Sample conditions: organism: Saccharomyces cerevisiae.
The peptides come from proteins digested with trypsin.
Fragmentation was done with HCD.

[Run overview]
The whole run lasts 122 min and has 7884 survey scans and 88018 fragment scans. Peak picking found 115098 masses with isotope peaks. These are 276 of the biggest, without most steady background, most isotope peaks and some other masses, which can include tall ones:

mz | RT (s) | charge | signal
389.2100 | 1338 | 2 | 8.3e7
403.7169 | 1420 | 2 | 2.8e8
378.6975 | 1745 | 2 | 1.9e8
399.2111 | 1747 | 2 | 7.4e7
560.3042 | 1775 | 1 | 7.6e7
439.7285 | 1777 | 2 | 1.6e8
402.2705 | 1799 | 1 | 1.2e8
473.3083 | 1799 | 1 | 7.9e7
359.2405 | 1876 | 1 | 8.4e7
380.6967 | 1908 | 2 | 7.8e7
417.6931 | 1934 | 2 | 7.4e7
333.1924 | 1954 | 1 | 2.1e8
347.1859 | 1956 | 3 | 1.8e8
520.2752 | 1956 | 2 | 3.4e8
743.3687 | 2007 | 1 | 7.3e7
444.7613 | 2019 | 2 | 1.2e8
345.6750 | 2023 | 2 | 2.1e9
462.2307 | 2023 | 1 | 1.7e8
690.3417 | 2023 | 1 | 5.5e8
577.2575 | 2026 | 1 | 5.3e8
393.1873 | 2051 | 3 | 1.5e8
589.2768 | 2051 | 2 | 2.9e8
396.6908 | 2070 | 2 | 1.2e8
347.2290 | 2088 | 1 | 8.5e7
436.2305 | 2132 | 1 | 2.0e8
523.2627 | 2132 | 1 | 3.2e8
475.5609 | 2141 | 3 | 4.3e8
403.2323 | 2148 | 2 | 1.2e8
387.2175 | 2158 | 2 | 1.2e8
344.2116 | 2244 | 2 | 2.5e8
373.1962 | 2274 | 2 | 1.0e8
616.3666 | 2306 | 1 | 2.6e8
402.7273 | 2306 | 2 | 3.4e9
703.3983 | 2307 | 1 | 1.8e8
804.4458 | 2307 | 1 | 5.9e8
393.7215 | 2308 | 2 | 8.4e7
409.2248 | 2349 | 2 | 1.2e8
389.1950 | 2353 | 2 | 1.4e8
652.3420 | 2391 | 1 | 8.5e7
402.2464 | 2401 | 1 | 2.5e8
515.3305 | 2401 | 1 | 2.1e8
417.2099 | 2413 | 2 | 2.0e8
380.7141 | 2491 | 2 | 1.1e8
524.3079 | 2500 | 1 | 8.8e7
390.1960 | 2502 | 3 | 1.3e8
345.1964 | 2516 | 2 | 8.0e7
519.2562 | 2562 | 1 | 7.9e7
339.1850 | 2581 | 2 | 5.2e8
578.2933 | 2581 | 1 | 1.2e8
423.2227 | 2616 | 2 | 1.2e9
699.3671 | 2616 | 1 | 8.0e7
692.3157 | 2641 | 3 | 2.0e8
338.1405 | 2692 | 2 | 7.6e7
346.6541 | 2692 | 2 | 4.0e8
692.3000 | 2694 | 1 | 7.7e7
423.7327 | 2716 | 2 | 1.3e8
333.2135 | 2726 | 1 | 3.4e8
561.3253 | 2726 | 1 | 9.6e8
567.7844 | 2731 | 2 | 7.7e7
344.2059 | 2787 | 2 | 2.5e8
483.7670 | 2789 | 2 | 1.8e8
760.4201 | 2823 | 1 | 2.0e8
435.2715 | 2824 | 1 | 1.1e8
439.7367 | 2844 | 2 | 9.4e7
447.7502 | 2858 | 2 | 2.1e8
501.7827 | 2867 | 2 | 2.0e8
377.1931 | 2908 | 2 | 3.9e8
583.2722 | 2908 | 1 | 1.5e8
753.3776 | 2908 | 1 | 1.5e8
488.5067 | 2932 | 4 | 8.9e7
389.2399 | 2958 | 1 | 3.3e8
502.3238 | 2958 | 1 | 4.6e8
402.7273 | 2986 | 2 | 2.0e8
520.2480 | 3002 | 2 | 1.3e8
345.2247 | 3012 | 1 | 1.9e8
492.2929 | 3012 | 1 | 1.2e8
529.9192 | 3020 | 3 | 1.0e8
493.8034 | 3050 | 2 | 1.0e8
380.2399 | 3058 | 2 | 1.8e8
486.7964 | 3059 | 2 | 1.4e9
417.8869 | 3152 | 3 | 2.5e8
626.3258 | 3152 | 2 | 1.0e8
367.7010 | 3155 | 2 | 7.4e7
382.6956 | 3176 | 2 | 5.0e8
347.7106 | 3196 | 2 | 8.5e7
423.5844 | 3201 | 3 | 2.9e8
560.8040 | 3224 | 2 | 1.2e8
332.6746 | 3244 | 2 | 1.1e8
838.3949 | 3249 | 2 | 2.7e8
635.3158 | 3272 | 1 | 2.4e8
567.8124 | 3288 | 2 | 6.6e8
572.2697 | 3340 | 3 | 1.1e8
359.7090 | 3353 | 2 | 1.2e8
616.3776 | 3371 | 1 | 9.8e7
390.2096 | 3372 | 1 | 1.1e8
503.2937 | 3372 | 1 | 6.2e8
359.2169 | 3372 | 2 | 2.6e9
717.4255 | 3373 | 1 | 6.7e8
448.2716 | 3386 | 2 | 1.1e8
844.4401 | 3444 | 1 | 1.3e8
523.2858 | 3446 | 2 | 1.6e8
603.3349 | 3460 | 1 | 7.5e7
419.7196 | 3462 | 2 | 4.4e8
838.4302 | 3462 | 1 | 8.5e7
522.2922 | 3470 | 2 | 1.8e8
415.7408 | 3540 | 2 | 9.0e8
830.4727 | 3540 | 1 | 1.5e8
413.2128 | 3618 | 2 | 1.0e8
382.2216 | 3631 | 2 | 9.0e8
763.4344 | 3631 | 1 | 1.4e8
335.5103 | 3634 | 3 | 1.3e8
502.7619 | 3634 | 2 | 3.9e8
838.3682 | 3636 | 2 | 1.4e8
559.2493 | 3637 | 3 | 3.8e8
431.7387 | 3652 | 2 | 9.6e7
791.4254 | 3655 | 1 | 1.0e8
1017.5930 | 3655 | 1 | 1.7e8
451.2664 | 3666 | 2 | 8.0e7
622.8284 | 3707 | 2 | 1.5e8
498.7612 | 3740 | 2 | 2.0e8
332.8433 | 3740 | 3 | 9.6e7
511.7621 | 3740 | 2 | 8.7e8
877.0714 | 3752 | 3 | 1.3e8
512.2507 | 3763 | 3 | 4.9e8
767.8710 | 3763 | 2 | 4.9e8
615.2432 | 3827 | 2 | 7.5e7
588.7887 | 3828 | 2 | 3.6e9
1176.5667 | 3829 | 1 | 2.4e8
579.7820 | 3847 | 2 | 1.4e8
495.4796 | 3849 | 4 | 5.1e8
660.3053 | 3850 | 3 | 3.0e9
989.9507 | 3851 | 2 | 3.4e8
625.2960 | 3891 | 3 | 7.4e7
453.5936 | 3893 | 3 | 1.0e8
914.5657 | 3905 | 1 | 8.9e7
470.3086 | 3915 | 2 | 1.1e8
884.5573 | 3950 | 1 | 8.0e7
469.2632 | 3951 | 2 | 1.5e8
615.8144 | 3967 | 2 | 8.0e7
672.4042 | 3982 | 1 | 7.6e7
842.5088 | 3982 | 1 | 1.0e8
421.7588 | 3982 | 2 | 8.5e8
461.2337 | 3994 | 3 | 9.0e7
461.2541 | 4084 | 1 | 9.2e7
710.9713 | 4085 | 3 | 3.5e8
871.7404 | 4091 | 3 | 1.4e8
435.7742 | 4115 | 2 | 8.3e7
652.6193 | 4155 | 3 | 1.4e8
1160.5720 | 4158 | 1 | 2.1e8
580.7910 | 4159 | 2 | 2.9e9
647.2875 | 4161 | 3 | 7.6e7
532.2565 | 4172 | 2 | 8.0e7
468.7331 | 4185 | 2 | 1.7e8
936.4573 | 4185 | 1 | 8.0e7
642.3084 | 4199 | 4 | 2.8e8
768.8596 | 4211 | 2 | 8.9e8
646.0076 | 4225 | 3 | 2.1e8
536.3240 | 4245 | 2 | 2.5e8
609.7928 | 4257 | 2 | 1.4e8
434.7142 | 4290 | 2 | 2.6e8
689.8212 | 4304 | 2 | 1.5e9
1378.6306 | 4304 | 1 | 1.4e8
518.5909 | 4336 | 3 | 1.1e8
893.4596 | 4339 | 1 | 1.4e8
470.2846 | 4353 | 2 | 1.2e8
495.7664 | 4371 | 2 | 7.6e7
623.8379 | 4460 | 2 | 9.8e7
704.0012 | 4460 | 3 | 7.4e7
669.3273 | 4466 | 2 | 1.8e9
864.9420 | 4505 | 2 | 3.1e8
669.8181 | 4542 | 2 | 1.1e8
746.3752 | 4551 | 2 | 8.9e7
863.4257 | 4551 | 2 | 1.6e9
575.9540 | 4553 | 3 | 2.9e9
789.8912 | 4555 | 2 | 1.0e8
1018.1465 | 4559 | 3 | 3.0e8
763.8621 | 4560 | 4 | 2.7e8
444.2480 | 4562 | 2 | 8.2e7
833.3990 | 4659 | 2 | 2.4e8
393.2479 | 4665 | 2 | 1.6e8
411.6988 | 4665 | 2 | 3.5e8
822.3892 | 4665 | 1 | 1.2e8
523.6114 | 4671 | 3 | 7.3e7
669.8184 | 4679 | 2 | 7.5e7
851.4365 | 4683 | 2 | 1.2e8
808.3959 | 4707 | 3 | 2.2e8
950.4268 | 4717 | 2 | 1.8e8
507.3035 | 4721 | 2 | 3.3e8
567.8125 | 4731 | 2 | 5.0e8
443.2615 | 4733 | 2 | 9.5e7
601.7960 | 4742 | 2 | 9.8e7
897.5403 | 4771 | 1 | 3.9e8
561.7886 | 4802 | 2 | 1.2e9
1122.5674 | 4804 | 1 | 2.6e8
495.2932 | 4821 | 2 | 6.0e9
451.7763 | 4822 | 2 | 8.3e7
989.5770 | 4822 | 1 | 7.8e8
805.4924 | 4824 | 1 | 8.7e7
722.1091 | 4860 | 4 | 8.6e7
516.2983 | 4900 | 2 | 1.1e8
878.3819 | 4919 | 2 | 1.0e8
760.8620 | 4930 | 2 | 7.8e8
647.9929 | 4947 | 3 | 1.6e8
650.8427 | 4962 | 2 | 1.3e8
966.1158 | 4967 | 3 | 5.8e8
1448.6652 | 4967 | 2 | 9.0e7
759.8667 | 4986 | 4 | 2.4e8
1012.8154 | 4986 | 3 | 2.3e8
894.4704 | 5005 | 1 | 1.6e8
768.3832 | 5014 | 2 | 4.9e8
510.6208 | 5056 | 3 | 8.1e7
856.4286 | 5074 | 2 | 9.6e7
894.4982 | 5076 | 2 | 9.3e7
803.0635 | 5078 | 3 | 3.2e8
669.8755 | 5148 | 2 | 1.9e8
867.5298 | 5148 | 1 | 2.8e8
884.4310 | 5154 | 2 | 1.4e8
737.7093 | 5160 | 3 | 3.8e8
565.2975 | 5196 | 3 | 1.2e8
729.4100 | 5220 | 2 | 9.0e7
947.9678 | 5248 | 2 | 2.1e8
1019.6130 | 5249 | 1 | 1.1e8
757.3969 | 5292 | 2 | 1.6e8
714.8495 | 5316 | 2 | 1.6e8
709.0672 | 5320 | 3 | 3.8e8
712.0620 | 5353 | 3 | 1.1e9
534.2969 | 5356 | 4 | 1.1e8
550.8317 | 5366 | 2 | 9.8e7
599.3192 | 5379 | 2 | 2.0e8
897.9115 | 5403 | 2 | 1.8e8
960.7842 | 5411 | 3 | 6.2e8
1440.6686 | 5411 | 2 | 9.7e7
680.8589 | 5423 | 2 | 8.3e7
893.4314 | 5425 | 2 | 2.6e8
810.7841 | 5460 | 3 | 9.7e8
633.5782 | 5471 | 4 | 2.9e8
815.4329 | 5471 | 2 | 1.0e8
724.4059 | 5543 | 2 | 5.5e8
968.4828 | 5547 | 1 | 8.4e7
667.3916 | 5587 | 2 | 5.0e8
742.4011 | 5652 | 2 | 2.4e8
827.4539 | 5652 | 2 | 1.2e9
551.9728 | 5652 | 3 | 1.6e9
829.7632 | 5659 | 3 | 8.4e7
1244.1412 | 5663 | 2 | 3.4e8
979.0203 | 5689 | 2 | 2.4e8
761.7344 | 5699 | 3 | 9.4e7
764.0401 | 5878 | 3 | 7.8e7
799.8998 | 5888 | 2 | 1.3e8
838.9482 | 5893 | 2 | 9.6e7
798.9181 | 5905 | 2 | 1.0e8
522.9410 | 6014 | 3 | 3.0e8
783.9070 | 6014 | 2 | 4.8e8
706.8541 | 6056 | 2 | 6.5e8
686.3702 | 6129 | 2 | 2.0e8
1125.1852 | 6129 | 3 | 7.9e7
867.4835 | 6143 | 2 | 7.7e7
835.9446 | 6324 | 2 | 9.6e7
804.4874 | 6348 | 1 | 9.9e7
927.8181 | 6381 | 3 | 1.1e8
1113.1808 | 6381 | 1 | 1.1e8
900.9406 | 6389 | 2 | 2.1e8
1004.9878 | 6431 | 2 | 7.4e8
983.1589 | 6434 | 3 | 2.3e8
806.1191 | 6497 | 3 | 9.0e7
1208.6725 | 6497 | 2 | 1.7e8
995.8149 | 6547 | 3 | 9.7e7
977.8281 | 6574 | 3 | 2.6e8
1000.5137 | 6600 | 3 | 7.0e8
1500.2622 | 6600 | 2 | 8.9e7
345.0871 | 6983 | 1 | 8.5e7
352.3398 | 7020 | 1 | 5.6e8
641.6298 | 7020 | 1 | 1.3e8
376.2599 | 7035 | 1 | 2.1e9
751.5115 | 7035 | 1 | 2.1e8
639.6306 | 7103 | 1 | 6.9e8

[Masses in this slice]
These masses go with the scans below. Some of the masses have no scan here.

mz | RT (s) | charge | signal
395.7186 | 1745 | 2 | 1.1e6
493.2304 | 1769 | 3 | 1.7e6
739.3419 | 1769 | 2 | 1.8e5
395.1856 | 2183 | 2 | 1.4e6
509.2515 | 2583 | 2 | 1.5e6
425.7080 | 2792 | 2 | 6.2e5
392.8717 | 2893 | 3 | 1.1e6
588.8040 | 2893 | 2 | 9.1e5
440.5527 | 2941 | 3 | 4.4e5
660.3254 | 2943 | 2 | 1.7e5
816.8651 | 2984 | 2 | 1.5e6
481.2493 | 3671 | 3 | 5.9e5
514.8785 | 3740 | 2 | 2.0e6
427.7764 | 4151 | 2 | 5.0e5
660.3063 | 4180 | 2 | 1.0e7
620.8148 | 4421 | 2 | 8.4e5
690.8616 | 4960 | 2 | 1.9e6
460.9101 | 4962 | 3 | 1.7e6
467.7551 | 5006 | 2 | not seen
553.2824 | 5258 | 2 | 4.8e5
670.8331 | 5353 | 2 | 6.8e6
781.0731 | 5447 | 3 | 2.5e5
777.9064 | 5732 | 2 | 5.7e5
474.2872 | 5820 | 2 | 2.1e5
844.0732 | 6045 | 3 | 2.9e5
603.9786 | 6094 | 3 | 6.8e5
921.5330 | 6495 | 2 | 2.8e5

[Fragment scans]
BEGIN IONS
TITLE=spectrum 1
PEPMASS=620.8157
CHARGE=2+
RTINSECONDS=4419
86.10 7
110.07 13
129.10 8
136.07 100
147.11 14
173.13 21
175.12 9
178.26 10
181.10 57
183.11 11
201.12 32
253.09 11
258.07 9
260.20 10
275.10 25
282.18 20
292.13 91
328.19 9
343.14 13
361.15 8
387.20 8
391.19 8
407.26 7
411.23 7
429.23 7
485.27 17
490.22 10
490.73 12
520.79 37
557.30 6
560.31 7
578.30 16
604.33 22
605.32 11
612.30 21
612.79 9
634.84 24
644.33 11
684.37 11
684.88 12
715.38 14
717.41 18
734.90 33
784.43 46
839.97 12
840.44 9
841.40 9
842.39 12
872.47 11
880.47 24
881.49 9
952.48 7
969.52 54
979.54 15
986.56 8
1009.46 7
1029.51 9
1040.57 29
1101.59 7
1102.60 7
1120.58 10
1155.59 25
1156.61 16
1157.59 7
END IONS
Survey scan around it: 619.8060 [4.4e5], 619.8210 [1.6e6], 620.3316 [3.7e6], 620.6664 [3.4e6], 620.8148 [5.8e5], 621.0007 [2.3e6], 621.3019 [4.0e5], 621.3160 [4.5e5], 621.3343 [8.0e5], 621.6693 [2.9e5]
Fragment annotation: immonium L/I at 86.10; y1-H2O at 129.10; immonium Y at 136.07; y1 at 147.11; y2 at 260.20; b3-H2O at 343.14; b3 at 361.15; y6 at 604.33; precursor-NH3^2+ at 612.30; y7 at 717.41; y8 at 880.47; y9 at 979.54
Match: C[+71.0371]SVYIGEGTLK
Posterior probability: 90%

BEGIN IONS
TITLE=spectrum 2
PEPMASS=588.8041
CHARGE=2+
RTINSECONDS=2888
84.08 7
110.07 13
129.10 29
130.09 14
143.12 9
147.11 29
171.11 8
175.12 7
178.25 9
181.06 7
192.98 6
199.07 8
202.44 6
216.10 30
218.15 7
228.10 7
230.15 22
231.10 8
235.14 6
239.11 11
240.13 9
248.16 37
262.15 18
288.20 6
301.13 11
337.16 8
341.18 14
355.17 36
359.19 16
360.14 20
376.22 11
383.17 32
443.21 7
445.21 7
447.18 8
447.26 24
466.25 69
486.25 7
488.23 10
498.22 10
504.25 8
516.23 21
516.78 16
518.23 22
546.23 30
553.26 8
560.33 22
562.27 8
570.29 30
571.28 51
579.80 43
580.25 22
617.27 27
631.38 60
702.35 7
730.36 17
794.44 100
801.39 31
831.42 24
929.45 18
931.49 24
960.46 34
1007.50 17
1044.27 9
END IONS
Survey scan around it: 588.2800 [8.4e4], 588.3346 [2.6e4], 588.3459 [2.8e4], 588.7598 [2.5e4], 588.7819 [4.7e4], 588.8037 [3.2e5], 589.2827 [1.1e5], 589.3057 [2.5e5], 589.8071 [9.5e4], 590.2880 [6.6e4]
Fragment annotation: immonium K-NH3 at 84.08; immonium H at 110.07; y1-H2O at 129.10; y1-NH3 at 130.09; y1 at 147.11; b3-H2O at 228.10; y2-H2O at 230.15; int. TH at 239.11; y2 at 248.16; int. HY at 301.13; a4 at 355.17; y3-NH3 at 359.19; y3 at 376.22; b4 at 383.17; y4 at 447.26; y8^2+ at 466.25; y9^2+ at 516.78; a5 at 518.23; b5 at 546.23; y5 at 560.33; precursor-H2O^2+ at 579.80; b6 at 617.27; y6 at 631.38; b7 at 730.36; y7 at 794.44; b8 at 801.39; b9 at 929.45; y8 at 931.49
Match: GSTHYALAQTK
Posterior probability: 99%

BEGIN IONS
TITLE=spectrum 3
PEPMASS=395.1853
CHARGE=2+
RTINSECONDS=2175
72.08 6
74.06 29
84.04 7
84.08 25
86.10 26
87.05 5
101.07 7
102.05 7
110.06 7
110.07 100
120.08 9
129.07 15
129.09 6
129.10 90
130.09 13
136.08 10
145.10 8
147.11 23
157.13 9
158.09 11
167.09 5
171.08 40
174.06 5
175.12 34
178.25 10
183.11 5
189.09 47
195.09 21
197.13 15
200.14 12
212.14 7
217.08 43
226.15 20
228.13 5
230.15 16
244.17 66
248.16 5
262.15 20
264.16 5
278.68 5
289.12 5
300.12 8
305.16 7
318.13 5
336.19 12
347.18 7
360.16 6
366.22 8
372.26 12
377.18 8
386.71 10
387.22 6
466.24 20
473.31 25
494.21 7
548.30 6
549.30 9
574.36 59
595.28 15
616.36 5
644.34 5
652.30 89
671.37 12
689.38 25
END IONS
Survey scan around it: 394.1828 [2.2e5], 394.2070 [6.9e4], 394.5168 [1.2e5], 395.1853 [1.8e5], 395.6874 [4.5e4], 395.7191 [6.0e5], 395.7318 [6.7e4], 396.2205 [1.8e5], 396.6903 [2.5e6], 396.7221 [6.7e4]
Fragment annotation: immonium E-H2O at 84.04; immonium E at 102.05; immonium H at 110.07; immonium F at 120.08; y1-NH3 at 158.09; a2 at 167.09; y1 at 175.12; b2 at 195.09; y2-NH3 at 305.16; y4 at 466.24; y5 at 595.28; y6 at 652.30
Match: HGEGSFR
Posterior probability: 95%

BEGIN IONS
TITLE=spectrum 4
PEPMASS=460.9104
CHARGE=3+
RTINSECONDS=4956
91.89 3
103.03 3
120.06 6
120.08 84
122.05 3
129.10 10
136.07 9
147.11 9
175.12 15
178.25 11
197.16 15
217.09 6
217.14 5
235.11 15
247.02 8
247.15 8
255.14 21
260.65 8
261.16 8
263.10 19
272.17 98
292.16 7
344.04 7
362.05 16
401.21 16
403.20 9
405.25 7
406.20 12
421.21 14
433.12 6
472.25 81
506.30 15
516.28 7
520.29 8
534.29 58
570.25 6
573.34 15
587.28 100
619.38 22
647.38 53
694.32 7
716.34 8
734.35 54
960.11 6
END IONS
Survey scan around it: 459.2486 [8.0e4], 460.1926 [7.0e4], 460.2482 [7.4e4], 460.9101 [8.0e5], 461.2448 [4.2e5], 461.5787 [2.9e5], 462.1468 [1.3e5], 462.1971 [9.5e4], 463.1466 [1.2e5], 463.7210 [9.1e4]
Fragment annotation: immonium F at 120.08; immonium Y at 136.07; y1 at 175.12; int. FD-CO at 235.11; y2-NH3 at 255.14; int. FD at 263.10; y2 at 272.17; b2 at 292.16; y3 at 401.21; b3-H2O at 403.20; int. YEL at 406.20; b3 at 421.21; y4 at 472.25; b4-H2O at 516.28; b4 at 534.29; y5-NH3 at 570.25; y5 at 587.28; a5 at 619.38; b5 at 647.38; y6-H2O at 716.34; y6 at 734.35
Match: KYELIFDAEPR
Posterior probability: 99%

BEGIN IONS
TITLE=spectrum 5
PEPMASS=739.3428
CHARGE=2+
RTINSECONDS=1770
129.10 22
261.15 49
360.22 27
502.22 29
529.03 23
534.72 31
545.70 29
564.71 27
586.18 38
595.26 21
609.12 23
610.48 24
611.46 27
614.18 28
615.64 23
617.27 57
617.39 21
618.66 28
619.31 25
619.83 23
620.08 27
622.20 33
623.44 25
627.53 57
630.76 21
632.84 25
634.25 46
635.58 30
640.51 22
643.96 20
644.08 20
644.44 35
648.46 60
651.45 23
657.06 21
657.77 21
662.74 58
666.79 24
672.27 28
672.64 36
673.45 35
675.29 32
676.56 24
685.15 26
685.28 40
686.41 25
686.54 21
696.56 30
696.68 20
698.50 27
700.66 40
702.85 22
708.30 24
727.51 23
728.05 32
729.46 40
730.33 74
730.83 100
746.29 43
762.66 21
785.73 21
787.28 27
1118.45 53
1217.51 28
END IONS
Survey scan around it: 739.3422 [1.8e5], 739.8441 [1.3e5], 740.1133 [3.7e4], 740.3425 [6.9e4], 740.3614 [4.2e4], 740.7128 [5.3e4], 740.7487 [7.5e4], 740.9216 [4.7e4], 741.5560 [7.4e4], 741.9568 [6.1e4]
Fragment annotation: y1-H2O at 129.10; y2 at 261.15; y3 at 360.22; b4 at 502.22; b11-NH3^2+ at 657.77; precursor-H2O^2+ at 730.33; precursor-NH3^2+ at 730.83; b6 at 746.29; b9 at 1118.45; b10 at 1217.51
Match: ERTDEDKEDVNK
Posterior probability: 90%

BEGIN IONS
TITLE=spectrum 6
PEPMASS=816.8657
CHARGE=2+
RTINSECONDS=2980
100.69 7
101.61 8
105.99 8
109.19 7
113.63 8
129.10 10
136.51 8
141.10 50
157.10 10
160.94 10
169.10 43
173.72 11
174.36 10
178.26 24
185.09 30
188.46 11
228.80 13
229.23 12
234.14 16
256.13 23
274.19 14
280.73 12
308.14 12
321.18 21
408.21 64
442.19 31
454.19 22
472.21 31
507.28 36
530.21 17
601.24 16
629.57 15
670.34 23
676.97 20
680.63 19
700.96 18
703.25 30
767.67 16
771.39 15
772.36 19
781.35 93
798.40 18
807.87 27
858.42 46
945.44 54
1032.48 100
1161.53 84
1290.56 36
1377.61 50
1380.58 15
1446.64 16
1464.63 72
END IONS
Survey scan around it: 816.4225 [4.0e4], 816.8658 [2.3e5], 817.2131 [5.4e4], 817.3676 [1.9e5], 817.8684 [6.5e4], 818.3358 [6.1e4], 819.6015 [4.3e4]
Fragment annotation: y1-H2O at 129.10; a2 at 141.10; int. PS-CO at 157.10; b2 at 169.10; int. PS at 185.09; y2 at 234.14; b3 at 256.13; y3 at 321.18; y4 at 408.21; b5-H2O at 454.19; b5 at 472.21; y5 at 507.28; int. PSSEE at 530.21; b6 at 601.24; y6 at 670.34; y7 at 771.39; y15^2+ at 781.35; precursor-H2O^2+ at 807.87; y8 at 858.42; y9 at 945.44; y10 at 1032.48; y11 at 1161.53; y12 at 1290.56; y13 at 1377.61; y14-H2O at 1446.64; y14 at 1464.63
Match: APSSEESSSTYVSSSK
Posterior probability: 99%

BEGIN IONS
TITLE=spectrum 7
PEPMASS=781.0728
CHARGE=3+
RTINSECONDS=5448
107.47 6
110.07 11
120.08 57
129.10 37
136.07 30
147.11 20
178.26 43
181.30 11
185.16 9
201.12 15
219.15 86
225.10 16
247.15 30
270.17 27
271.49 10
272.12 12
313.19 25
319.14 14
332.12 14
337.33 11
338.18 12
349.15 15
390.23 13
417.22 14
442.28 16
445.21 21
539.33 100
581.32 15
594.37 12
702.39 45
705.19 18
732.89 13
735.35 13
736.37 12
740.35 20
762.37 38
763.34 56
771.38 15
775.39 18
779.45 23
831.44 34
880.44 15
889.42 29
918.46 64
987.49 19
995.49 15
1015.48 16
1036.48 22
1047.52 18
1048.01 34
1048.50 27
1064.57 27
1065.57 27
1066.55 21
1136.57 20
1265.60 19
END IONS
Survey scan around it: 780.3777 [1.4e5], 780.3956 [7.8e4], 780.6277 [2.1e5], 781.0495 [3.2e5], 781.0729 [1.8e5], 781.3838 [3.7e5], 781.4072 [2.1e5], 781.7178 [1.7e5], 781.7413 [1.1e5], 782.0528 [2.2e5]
Fragment annotation: immonium H at 110.07; immonium F at 120.08; y1-H2O at 129.10; y1 at 147.11; b7^2+ at 390.23; y7^2+ at 445.21; b5 at 594.37; precursor-NH3^3+ at 775.39; b7 at 779.45; y7 at 889.42; y8 at 1036.48; b18^2+ at 1047.52; b10 at 1064.57; b10 13C at 1065.57
Match: RNIPINAIGDLQFHFQDNTK
Posterior probability: 90%

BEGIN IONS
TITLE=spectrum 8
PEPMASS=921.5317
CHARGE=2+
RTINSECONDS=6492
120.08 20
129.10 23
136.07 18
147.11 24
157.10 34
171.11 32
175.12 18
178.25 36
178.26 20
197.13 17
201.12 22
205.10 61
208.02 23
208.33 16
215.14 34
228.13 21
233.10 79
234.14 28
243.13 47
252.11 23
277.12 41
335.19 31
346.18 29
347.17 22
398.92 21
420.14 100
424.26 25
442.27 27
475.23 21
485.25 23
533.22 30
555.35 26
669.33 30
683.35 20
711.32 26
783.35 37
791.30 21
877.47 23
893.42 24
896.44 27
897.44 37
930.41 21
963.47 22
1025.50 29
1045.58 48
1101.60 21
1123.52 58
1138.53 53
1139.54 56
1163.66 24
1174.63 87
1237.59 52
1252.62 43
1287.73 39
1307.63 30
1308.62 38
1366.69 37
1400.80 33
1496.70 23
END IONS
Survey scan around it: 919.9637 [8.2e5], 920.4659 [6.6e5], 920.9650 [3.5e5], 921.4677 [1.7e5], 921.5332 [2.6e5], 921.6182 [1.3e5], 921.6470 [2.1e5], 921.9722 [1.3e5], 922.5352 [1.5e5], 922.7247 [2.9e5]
Fragment annotation: y1-H2O at 129.10; y1 at 147.11; b2 at 171.11; y2 at 234.14; b5-H2O at 424.26; b5 at 442.27; b6 at 555.35; y10 at 1045.58; y11 at 1174.63; y13 at 1400.80
Match: GIVTALLESDVNIALVSK
Posterior probability: 90%

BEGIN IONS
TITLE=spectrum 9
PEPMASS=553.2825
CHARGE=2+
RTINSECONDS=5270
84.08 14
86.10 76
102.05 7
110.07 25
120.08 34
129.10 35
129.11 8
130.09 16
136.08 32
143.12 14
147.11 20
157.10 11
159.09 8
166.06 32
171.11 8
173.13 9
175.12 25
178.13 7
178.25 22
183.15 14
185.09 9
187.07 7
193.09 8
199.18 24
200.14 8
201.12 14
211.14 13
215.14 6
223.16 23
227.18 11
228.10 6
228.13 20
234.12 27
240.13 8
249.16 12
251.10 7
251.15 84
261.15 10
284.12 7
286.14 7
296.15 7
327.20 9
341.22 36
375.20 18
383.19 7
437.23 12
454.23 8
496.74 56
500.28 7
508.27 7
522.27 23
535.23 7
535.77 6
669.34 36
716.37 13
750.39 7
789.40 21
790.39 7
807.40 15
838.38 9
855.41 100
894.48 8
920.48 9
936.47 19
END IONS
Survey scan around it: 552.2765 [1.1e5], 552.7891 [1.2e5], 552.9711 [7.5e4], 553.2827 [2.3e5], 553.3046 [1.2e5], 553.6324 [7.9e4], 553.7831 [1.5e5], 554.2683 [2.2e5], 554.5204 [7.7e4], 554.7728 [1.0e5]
Fragment annotation: immonium K-NH3 at 84.08; immonium L/I at 86.10; immonium H at 110.07; immonium F at 120.08; y1-H2O at 129.10; y1-NH3 at 130.09; y1 at 147.11; immonium W at 159.09; a2 at 223.16; b2 at 251.15; y3 at 261.15; y4 at 375.20; b3 at 437.23; y8^2+ at 496.74; y5 at 522.27; y6 at 669.34; y7-NH3 at 838.38; y7 at 855.41
Match: LHWFFNGGK
Posterior probability: 99%

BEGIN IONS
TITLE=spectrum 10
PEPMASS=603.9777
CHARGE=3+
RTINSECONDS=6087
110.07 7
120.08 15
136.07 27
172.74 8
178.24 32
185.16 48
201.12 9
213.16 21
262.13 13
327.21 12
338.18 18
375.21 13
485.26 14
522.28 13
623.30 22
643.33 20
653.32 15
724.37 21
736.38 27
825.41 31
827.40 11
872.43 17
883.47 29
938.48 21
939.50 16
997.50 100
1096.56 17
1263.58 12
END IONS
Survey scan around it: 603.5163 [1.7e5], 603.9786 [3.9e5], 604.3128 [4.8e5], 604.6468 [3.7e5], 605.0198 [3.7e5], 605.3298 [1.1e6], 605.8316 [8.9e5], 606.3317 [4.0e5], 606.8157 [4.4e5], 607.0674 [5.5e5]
Fragment annotation: immonium H at 110.07; immonium F at 120.08; y2 at 262.13; b3 at 338.18; y4 at 522.28; b6 at 643.33; y5 at 653.32; y6 at 724.37; y7 at 825.41; b8 at 872.43; y8 at 938.48
Match: THVFSATQLTAMFIDK
Posterior probability: 98%

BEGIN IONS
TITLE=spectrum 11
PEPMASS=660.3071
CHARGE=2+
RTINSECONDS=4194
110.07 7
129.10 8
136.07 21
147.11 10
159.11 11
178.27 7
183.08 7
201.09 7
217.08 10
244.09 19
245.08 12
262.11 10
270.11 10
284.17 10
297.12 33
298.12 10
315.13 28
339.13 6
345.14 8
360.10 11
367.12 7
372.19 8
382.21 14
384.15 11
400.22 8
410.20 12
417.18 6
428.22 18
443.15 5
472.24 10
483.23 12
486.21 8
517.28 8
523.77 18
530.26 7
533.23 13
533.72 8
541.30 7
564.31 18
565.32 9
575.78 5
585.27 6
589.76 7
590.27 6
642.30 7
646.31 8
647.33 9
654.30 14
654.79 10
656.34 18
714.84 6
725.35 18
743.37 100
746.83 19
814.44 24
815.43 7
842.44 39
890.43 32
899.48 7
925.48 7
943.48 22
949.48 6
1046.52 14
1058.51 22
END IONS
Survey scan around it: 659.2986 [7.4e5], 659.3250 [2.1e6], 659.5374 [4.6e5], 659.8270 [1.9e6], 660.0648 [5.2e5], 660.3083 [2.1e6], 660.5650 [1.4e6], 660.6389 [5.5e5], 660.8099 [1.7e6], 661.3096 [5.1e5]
Fragment annotation: y2-H2O at 244.09; y2-NH3 at 245.08; y2 at 262.11; int. TDQ at 345.14; y3-NH3 at 360.10; b7^2+ at 372.19; b4 at 428.22; b9^2+ at 472.24; b5 at 541.30; b11-NH3^2+ at 585.27; b6 at 656.34; b7-H2O at 725.35; b7 at 743.37; a8 at 814.44; b8 at 842.44; b9-H2O at 925.48; b9 at 943.48; b10 at 1058.51
Match: RDGVLDSVTDQD
Posterior probability: 99%

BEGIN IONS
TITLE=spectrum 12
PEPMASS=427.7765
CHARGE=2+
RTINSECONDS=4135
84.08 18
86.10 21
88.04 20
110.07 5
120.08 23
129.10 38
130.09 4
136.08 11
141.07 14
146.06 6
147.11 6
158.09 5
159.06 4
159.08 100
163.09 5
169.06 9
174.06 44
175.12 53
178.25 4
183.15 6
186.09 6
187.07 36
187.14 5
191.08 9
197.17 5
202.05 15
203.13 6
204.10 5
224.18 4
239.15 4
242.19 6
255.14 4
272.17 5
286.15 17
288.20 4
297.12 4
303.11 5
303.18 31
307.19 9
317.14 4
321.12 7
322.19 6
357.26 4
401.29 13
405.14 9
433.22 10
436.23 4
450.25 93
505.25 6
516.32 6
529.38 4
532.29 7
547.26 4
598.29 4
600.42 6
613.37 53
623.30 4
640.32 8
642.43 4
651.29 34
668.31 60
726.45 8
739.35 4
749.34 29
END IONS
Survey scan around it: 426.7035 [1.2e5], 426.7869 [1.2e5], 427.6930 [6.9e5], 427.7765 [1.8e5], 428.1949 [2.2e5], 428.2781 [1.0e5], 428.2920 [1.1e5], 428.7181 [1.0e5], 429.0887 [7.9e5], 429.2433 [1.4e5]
Fragment annotation: immonium K-NH3 at 84.08; immonium L/I at 86.10; immonium D at 88.04; y1-NH3 at 158.09; y1 at 175.12; b2-H2O at 224.18; b2 at 242.19; y2 at 288.20; y5^2+ at 307.19; y3 at 401.29; y4 at 516.32; y5 at 613.37; y6 at 726.45
Match: KLPDIIR
Posterior probability: 98%

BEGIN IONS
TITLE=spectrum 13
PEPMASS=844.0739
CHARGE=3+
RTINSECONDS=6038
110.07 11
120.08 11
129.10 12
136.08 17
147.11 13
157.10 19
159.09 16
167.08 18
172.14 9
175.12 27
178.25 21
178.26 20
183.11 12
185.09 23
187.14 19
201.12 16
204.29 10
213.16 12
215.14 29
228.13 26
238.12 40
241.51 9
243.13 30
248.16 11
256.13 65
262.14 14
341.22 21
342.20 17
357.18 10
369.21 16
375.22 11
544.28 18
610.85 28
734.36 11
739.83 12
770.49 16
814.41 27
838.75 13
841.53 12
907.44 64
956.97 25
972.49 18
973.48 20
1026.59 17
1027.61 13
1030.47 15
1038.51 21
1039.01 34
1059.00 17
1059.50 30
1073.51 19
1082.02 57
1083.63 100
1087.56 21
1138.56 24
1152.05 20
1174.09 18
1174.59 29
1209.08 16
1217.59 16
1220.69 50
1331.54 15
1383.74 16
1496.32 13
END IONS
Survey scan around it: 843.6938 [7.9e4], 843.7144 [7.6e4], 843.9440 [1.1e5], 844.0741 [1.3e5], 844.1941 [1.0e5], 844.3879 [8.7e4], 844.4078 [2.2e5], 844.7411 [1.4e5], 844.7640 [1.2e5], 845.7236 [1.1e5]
Fragment annotation: immonium F at 120.08; y1-H2O at 129.10; y1 at 147.11; immonium W at 159.09; b2 at 228.13; y2 at 262.14; y3 at 375.22; y9^2+ at 544.28; y6 at 734.36; y8-H2O at 972.49; y16^2+ at 973.48; y17^2+ at 1030.47; y18^2+ at 1059.00; y18^2+ 13C at 1059.50; y9 at 1087.56; y19^2+ at 1152.05; y20^2+ at 1209.08
Match: INWGNFDRPDDLPQQMDILDK
Posterior probability: 99%

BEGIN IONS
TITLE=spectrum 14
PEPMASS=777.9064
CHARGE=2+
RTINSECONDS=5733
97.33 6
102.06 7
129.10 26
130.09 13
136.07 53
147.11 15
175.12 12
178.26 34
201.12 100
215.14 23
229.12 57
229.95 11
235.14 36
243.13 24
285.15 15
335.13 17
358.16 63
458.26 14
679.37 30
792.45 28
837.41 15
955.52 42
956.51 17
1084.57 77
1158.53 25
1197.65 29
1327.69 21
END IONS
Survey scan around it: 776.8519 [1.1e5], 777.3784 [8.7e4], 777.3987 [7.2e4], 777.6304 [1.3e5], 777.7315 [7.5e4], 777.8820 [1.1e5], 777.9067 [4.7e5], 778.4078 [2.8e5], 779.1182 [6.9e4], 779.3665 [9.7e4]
Fragment annotation: y1-H2O at 129.10; y1-NH3 at 130.09; immonium Y at 136.07; y1 at 147.11; a2 at 201.12; int. IE-CO at 215.14; b2 at 229.12; int. IE at 243.13; int. ING at 285.15; int. NGY at 335.13; b3 at 358.16; y6 at 679.37; y7 at 792.45; y8 at 955.52; y9 at 1084.57; y10 at 1197.65
Match: DIEIEYINGYVVK
Posterior probability: 99%

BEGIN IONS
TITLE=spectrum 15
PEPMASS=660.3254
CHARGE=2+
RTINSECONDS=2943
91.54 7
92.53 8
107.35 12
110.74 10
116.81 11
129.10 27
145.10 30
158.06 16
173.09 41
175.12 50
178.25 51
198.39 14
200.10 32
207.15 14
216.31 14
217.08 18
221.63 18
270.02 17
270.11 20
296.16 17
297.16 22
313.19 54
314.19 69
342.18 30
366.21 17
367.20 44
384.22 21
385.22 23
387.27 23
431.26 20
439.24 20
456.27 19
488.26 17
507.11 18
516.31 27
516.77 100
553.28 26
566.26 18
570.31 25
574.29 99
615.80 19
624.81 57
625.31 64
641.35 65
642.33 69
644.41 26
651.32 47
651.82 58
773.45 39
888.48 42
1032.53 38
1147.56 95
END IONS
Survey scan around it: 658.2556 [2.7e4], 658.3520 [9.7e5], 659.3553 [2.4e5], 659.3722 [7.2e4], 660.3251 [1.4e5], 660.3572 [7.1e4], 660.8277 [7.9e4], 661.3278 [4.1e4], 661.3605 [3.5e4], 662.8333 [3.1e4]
Fragment annotation: a2 at 145.10; b2 at 173.09; y1 at 175.12; int. TD at 217.08; b3-H2O at 270.11; y3 at 387.27; y8^2+ at 488.26; y4 at 516.31; y9^2+ at 516.77; y10^2+ at 574.29; y11-H2O^2+ at 615.80; y11^2+ at 624.81; y11^2+ 13C at 625.31; y5 at 644.41; precursor-H2O^2+ at 651.32; precursor-NH3^2+ at 651.82; y6 at 773.45; y7 at 888.48; y9 at 1032.53; y10 at 1147.56
Match: ATDGSDEKEVLR
Posterior probability: 99%

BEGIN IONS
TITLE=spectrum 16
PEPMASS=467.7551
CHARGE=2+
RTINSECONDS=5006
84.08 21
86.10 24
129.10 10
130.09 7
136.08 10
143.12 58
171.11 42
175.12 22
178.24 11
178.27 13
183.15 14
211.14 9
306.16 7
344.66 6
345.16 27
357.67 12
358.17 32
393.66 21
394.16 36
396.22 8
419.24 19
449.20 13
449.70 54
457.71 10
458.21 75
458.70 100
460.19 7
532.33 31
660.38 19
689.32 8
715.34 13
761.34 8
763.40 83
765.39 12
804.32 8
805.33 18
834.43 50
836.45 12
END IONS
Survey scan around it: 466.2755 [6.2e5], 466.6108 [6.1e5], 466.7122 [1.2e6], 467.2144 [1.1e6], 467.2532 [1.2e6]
Fragment annotation: immonium L/I at 86.10; a2 at 143.12; b2 at 171.11; y1 at 175.12; y2 at 306.16; b3 at 345.16; y6 at 763.40
Match: AVC[+71.0371]LLGMR with an M+1 precursor
Posterior probability: 35%
Also possible: something unlisted (65%)

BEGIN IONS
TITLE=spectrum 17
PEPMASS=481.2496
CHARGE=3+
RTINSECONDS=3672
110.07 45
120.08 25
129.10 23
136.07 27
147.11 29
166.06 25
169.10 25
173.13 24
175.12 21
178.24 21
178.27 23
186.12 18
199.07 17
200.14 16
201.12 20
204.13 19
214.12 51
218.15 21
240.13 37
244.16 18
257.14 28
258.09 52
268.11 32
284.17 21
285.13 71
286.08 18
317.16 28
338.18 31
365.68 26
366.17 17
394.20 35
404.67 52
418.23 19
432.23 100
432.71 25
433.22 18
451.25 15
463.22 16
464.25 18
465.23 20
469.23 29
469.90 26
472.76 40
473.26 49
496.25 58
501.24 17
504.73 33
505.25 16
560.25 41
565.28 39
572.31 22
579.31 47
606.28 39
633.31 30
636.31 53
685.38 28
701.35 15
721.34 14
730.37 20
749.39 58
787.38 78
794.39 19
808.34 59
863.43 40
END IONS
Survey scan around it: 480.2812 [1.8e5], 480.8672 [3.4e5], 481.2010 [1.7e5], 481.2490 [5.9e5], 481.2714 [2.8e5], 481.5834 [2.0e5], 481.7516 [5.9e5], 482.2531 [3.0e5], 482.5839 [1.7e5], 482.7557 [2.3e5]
Fragment annotation: immonium H at 110.07; immonium F at 120.08; immonium Y at 136.07; y1 at 175.12; a2 at 257.14; b2 at 285.13; y5^2+ at 317.16; y2 at 338.18; y6^2+ at 365.68; y7^2+ at 394.20; y12^3+ at 432.23; y4 at 496.25; y11^2+ at 579.31; y5 at 633.31; y6 at 730.37; y7 at 787.38
Match: FHGSLIGPHGTYR
Posterior probability: 99%

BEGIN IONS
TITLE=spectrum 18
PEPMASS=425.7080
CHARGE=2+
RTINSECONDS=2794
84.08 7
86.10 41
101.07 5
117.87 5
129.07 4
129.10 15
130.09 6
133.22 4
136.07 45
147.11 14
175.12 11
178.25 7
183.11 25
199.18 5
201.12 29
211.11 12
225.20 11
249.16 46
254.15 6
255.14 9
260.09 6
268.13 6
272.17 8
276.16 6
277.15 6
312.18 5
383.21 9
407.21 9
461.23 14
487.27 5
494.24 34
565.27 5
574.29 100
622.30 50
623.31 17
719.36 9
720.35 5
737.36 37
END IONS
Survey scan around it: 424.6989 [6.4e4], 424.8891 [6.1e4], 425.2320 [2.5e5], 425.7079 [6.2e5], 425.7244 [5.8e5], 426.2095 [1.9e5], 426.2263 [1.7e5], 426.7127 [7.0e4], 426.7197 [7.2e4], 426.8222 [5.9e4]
Fragment annotation: y1 at 175.12; a2 at 201.12; b2-H2O at 211.11; b3-H2O at 268.13; y2 at 276.16; y3 at 407.21; y4 at 494.24; y5 at 565.27; y6 at 622.30
Match: EVGASMTR
Posterior probability: 95%

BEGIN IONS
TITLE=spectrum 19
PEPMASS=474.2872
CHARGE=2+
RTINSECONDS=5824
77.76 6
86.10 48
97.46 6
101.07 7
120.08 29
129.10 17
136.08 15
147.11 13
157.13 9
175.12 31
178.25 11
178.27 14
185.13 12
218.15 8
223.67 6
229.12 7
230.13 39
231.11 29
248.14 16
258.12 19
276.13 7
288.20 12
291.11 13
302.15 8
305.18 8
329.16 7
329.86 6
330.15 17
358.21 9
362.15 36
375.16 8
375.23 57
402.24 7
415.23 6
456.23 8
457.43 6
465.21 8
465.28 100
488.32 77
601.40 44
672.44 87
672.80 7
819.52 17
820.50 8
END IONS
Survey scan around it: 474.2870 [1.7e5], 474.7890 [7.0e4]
Fragment annotation: immonium L/I at 86.10; a1 at 101.07; immonium F at 120.08; int. AL-CO at 157.13; y1 at 175.12; int. AL at 185.13; a2 at 248.14; b2-H2O at 258.12; b2 at 276.13; y2 at 288.20; b3-H2O at 329.16; b3-NH3 at 330.15; y3-NH3 at 358.21; y3 at 375.23; precursor-H2O^2+ at 465.28; y4 at 488.32; y5 at 601.40; y6 at 672.44; y7 at 819.52
Match: QFALLSLR
Posterior probability: 99%

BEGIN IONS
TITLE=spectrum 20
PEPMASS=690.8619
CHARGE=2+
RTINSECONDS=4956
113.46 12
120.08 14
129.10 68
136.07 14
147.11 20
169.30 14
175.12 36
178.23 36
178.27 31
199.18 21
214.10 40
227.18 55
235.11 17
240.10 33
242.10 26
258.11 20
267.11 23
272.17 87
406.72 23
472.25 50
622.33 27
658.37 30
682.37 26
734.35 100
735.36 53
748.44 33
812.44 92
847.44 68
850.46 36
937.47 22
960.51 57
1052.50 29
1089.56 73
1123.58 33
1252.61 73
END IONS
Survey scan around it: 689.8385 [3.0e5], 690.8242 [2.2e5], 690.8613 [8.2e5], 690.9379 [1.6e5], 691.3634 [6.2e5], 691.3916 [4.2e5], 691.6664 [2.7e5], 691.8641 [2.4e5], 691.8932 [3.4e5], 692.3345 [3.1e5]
The same neutral mass as scan 4, at another charge and at about the same time. The peaks in common include that scan's y1, y2, y4 and y6.
Fragment annotation: immonium F at 120.08; immonium Y at 136.07; y1 at 175.12; int. LI-CO at 199.18; int. LI at 227.18; y2 at 272.17; y4 at 472.25; y6 at 734.35; y7 at 847.44; y8 at 960.51; y9 at 1089.56; y10 at 1252.61
Match: KYELIFDAEPR
Posterior probability: 99%

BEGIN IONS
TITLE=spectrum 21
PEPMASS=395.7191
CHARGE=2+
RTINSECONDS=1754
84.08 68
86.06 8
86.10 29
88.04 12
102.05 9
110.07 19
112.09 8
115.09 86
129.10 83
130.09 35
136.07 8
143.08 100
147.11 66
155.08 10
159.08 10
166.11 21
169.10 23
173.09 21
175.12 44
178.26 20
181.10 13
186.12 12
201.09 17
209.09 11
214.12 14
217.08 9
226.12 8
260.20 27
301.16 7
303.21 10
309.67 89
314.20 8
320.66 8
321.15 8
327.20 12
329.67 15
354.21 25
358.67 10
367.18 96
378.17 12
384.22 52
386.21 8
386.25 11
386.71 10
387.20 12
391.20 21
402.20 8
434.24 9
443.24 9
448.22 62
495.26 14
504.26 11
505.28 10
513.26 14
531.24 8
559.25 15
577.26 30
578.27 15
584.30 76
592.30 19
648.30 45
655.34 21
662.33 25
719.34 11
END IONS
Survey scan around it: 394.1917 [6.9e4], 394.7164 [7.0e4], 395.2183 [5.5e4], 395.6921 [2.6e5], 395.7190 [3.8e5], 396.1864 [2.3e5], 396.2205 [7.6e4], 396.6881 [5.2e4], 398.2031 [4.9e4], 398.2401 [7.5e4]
Fragment annotation: immonium K-NH3 at 84.08; immonium L/I at 86.10; immonium E at 102.05; y1-H2O at 129.10; y1-NH3 at 130.09; y1 at 147.11; b2-NH3 at 169.10; b2 at 186.12; y2 at 260.20; precursor-H2O^2+ at 386.71; b4 at 402.20; y4 at 504.26; b5 at 531.24; y6 at 662.33
Match: KGTN[+0.9840]EIK
Posterior probability: 99%

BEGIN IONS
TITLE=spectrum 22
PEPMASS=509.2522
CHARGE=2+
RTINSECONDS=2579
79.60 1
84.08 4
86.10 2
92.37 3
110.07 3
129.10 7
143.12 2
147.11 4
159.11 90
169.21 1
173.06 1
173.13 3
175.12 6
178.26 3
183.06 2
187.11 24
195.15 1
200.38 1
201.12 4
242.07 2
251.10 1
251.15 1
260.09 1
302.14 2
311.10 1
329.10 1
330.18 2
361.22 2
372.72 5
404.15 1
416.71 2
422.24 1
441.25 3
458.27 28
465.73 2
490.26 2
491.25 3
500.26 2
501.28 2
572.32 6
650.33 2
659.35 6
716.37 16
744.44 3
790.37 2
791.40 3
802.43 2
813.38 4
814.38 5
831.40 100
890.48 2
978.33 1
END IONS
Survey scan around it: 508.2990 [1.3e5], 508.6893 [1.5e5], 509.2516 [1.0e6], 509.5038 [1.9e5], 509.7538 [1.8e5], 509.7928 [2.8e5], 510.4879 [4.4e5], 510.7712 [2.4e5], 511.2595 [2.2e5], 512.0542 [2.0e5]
Fragment annotation: a2 at 159.11; int. N[+0.9840]G at 173.06; y1 at 175.12; b2 at 187.11; int. N[+0.9840]GS-H2O at 242.07; int. N[+0.9840]GS at 260.09; b3 at 302.14; y6^2+ at 330.18; y3 at 361.22; y4-NH3 at 441.25; y4 at 458.27; y9^2+ at 465.73; y5 at 572.32; y6 at 659.35; y7 at 716.37; y8-H2O at 813.38; y8-NH3 at 814.38; y8 at 831.40
Match: SVN[+0.9840]GSNPSVR
Posterior probability: 99%

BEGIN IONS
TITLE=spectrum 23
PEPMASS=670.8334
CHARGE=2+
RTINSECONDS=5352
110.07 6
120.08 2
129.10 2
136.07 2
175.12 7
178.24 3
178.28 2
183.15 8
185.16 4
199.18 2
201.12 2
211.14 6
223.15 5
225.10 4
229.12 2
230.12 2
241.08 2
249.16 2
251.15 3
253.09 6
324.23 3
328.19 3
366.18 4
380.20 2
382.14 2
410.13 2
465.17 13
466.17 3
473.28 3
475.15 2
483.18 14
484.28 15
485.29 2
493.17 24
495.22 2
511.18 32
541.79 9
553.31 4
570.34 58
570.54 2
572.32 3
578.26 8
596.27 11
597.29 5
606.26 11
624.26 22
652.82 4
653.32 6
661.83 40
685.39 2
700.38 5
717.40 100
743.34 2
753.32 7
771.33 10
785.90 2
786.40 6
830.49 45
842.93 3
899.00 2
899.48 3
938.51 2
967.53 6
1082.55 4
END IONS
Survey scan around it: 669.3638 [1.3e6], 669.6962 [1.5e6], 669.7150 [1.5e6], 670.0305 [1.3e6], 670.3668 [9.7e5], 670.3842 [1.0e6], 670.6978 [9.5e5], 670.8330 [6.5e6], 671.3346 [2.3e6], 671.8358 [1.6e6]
Fragment annotation: immonium H at 110.07; immonium F at 120.08; y1 at 175.12; int. HI-CO at 223.15; int. DH-CO at 225.10; b2-H2O at 241.08; int. HI at 251.15; int. DH at 253.09; int. DHI at 366.18; int. EDH at 382.14; y4 at 473.28; a4 at 483.18; y8^2+ at 484.28; b4-H2O at 493.17; int. EDHI at 495.22; b4 at 511.18; y9^2+ at 541.79; y5-NH3 at 553.31; y5 at 570.34; a5 at 596.27; b5-H2O at 606.26; b5 at 624.26; precursor-H2O^2+ at 661.83; y6-NH3 at 700.38; y6 at 717.40; a6 at 743.34; b6-H2O at 753.32; b6 at 771.33; y7 at 830.49; y8 at 967.53
Match: EEDHIFPANLR
Posterior probability: 99%

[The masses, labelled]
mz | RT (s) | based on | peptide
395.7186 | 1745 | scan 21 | KGTN[+0.9840]EIK
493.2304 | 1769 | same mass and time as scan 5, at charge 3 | ERTDEDKEDVNK
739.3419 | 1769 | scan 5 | ERTDEDKEDVNK
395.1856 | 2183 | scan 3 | HGEGSFR
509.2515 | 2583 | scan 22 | SVN[+0.9840]GSNPSVR
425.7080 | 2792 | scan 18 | EVGASMTR
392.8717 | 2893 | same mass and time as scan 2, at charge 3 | GSTHYALAQTK
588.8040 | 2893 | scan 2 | GSTHYALAQTK
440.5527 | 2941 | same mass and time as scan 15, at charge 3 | ATDGSDEKEVLR
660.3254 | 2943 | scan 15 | ATDGSDEKEVLR
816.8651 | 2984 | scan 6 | APSSEESSSTYVSSSK
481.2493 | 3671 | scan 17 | FHGSLIGPHGTYR
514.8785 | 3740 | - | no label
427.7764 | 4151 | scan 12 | KLPDIIR
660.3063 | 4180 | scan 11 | RDGVLDSVTDQD
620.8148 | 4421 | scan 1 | C[+71.0371]SVYIGEGTLK
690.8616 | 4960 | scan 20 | KYELIFDAEPR
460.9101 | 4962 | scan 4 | KYELIFDAEPR
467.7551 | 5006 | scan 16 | AVC[+71.0371]LLGMR with an M+1 precursor (only a guess)
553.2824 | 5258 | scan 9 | LHWFFNGGK
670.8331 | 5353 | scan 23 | EEDHIFPANLR
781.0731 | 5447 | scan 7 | RNIPINAIGDLQFHFQDNTK
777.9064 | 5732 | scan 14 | DIEIEYINGYVVK
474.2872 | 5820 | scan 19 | QFALLSLR
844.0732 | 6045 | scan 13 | INWGNFDRPDDLPQQMDILDK
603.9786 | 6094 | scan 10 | THVFSATQLTAMFIDK
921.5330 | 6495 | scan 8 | GIVTALLESDVNIALVSK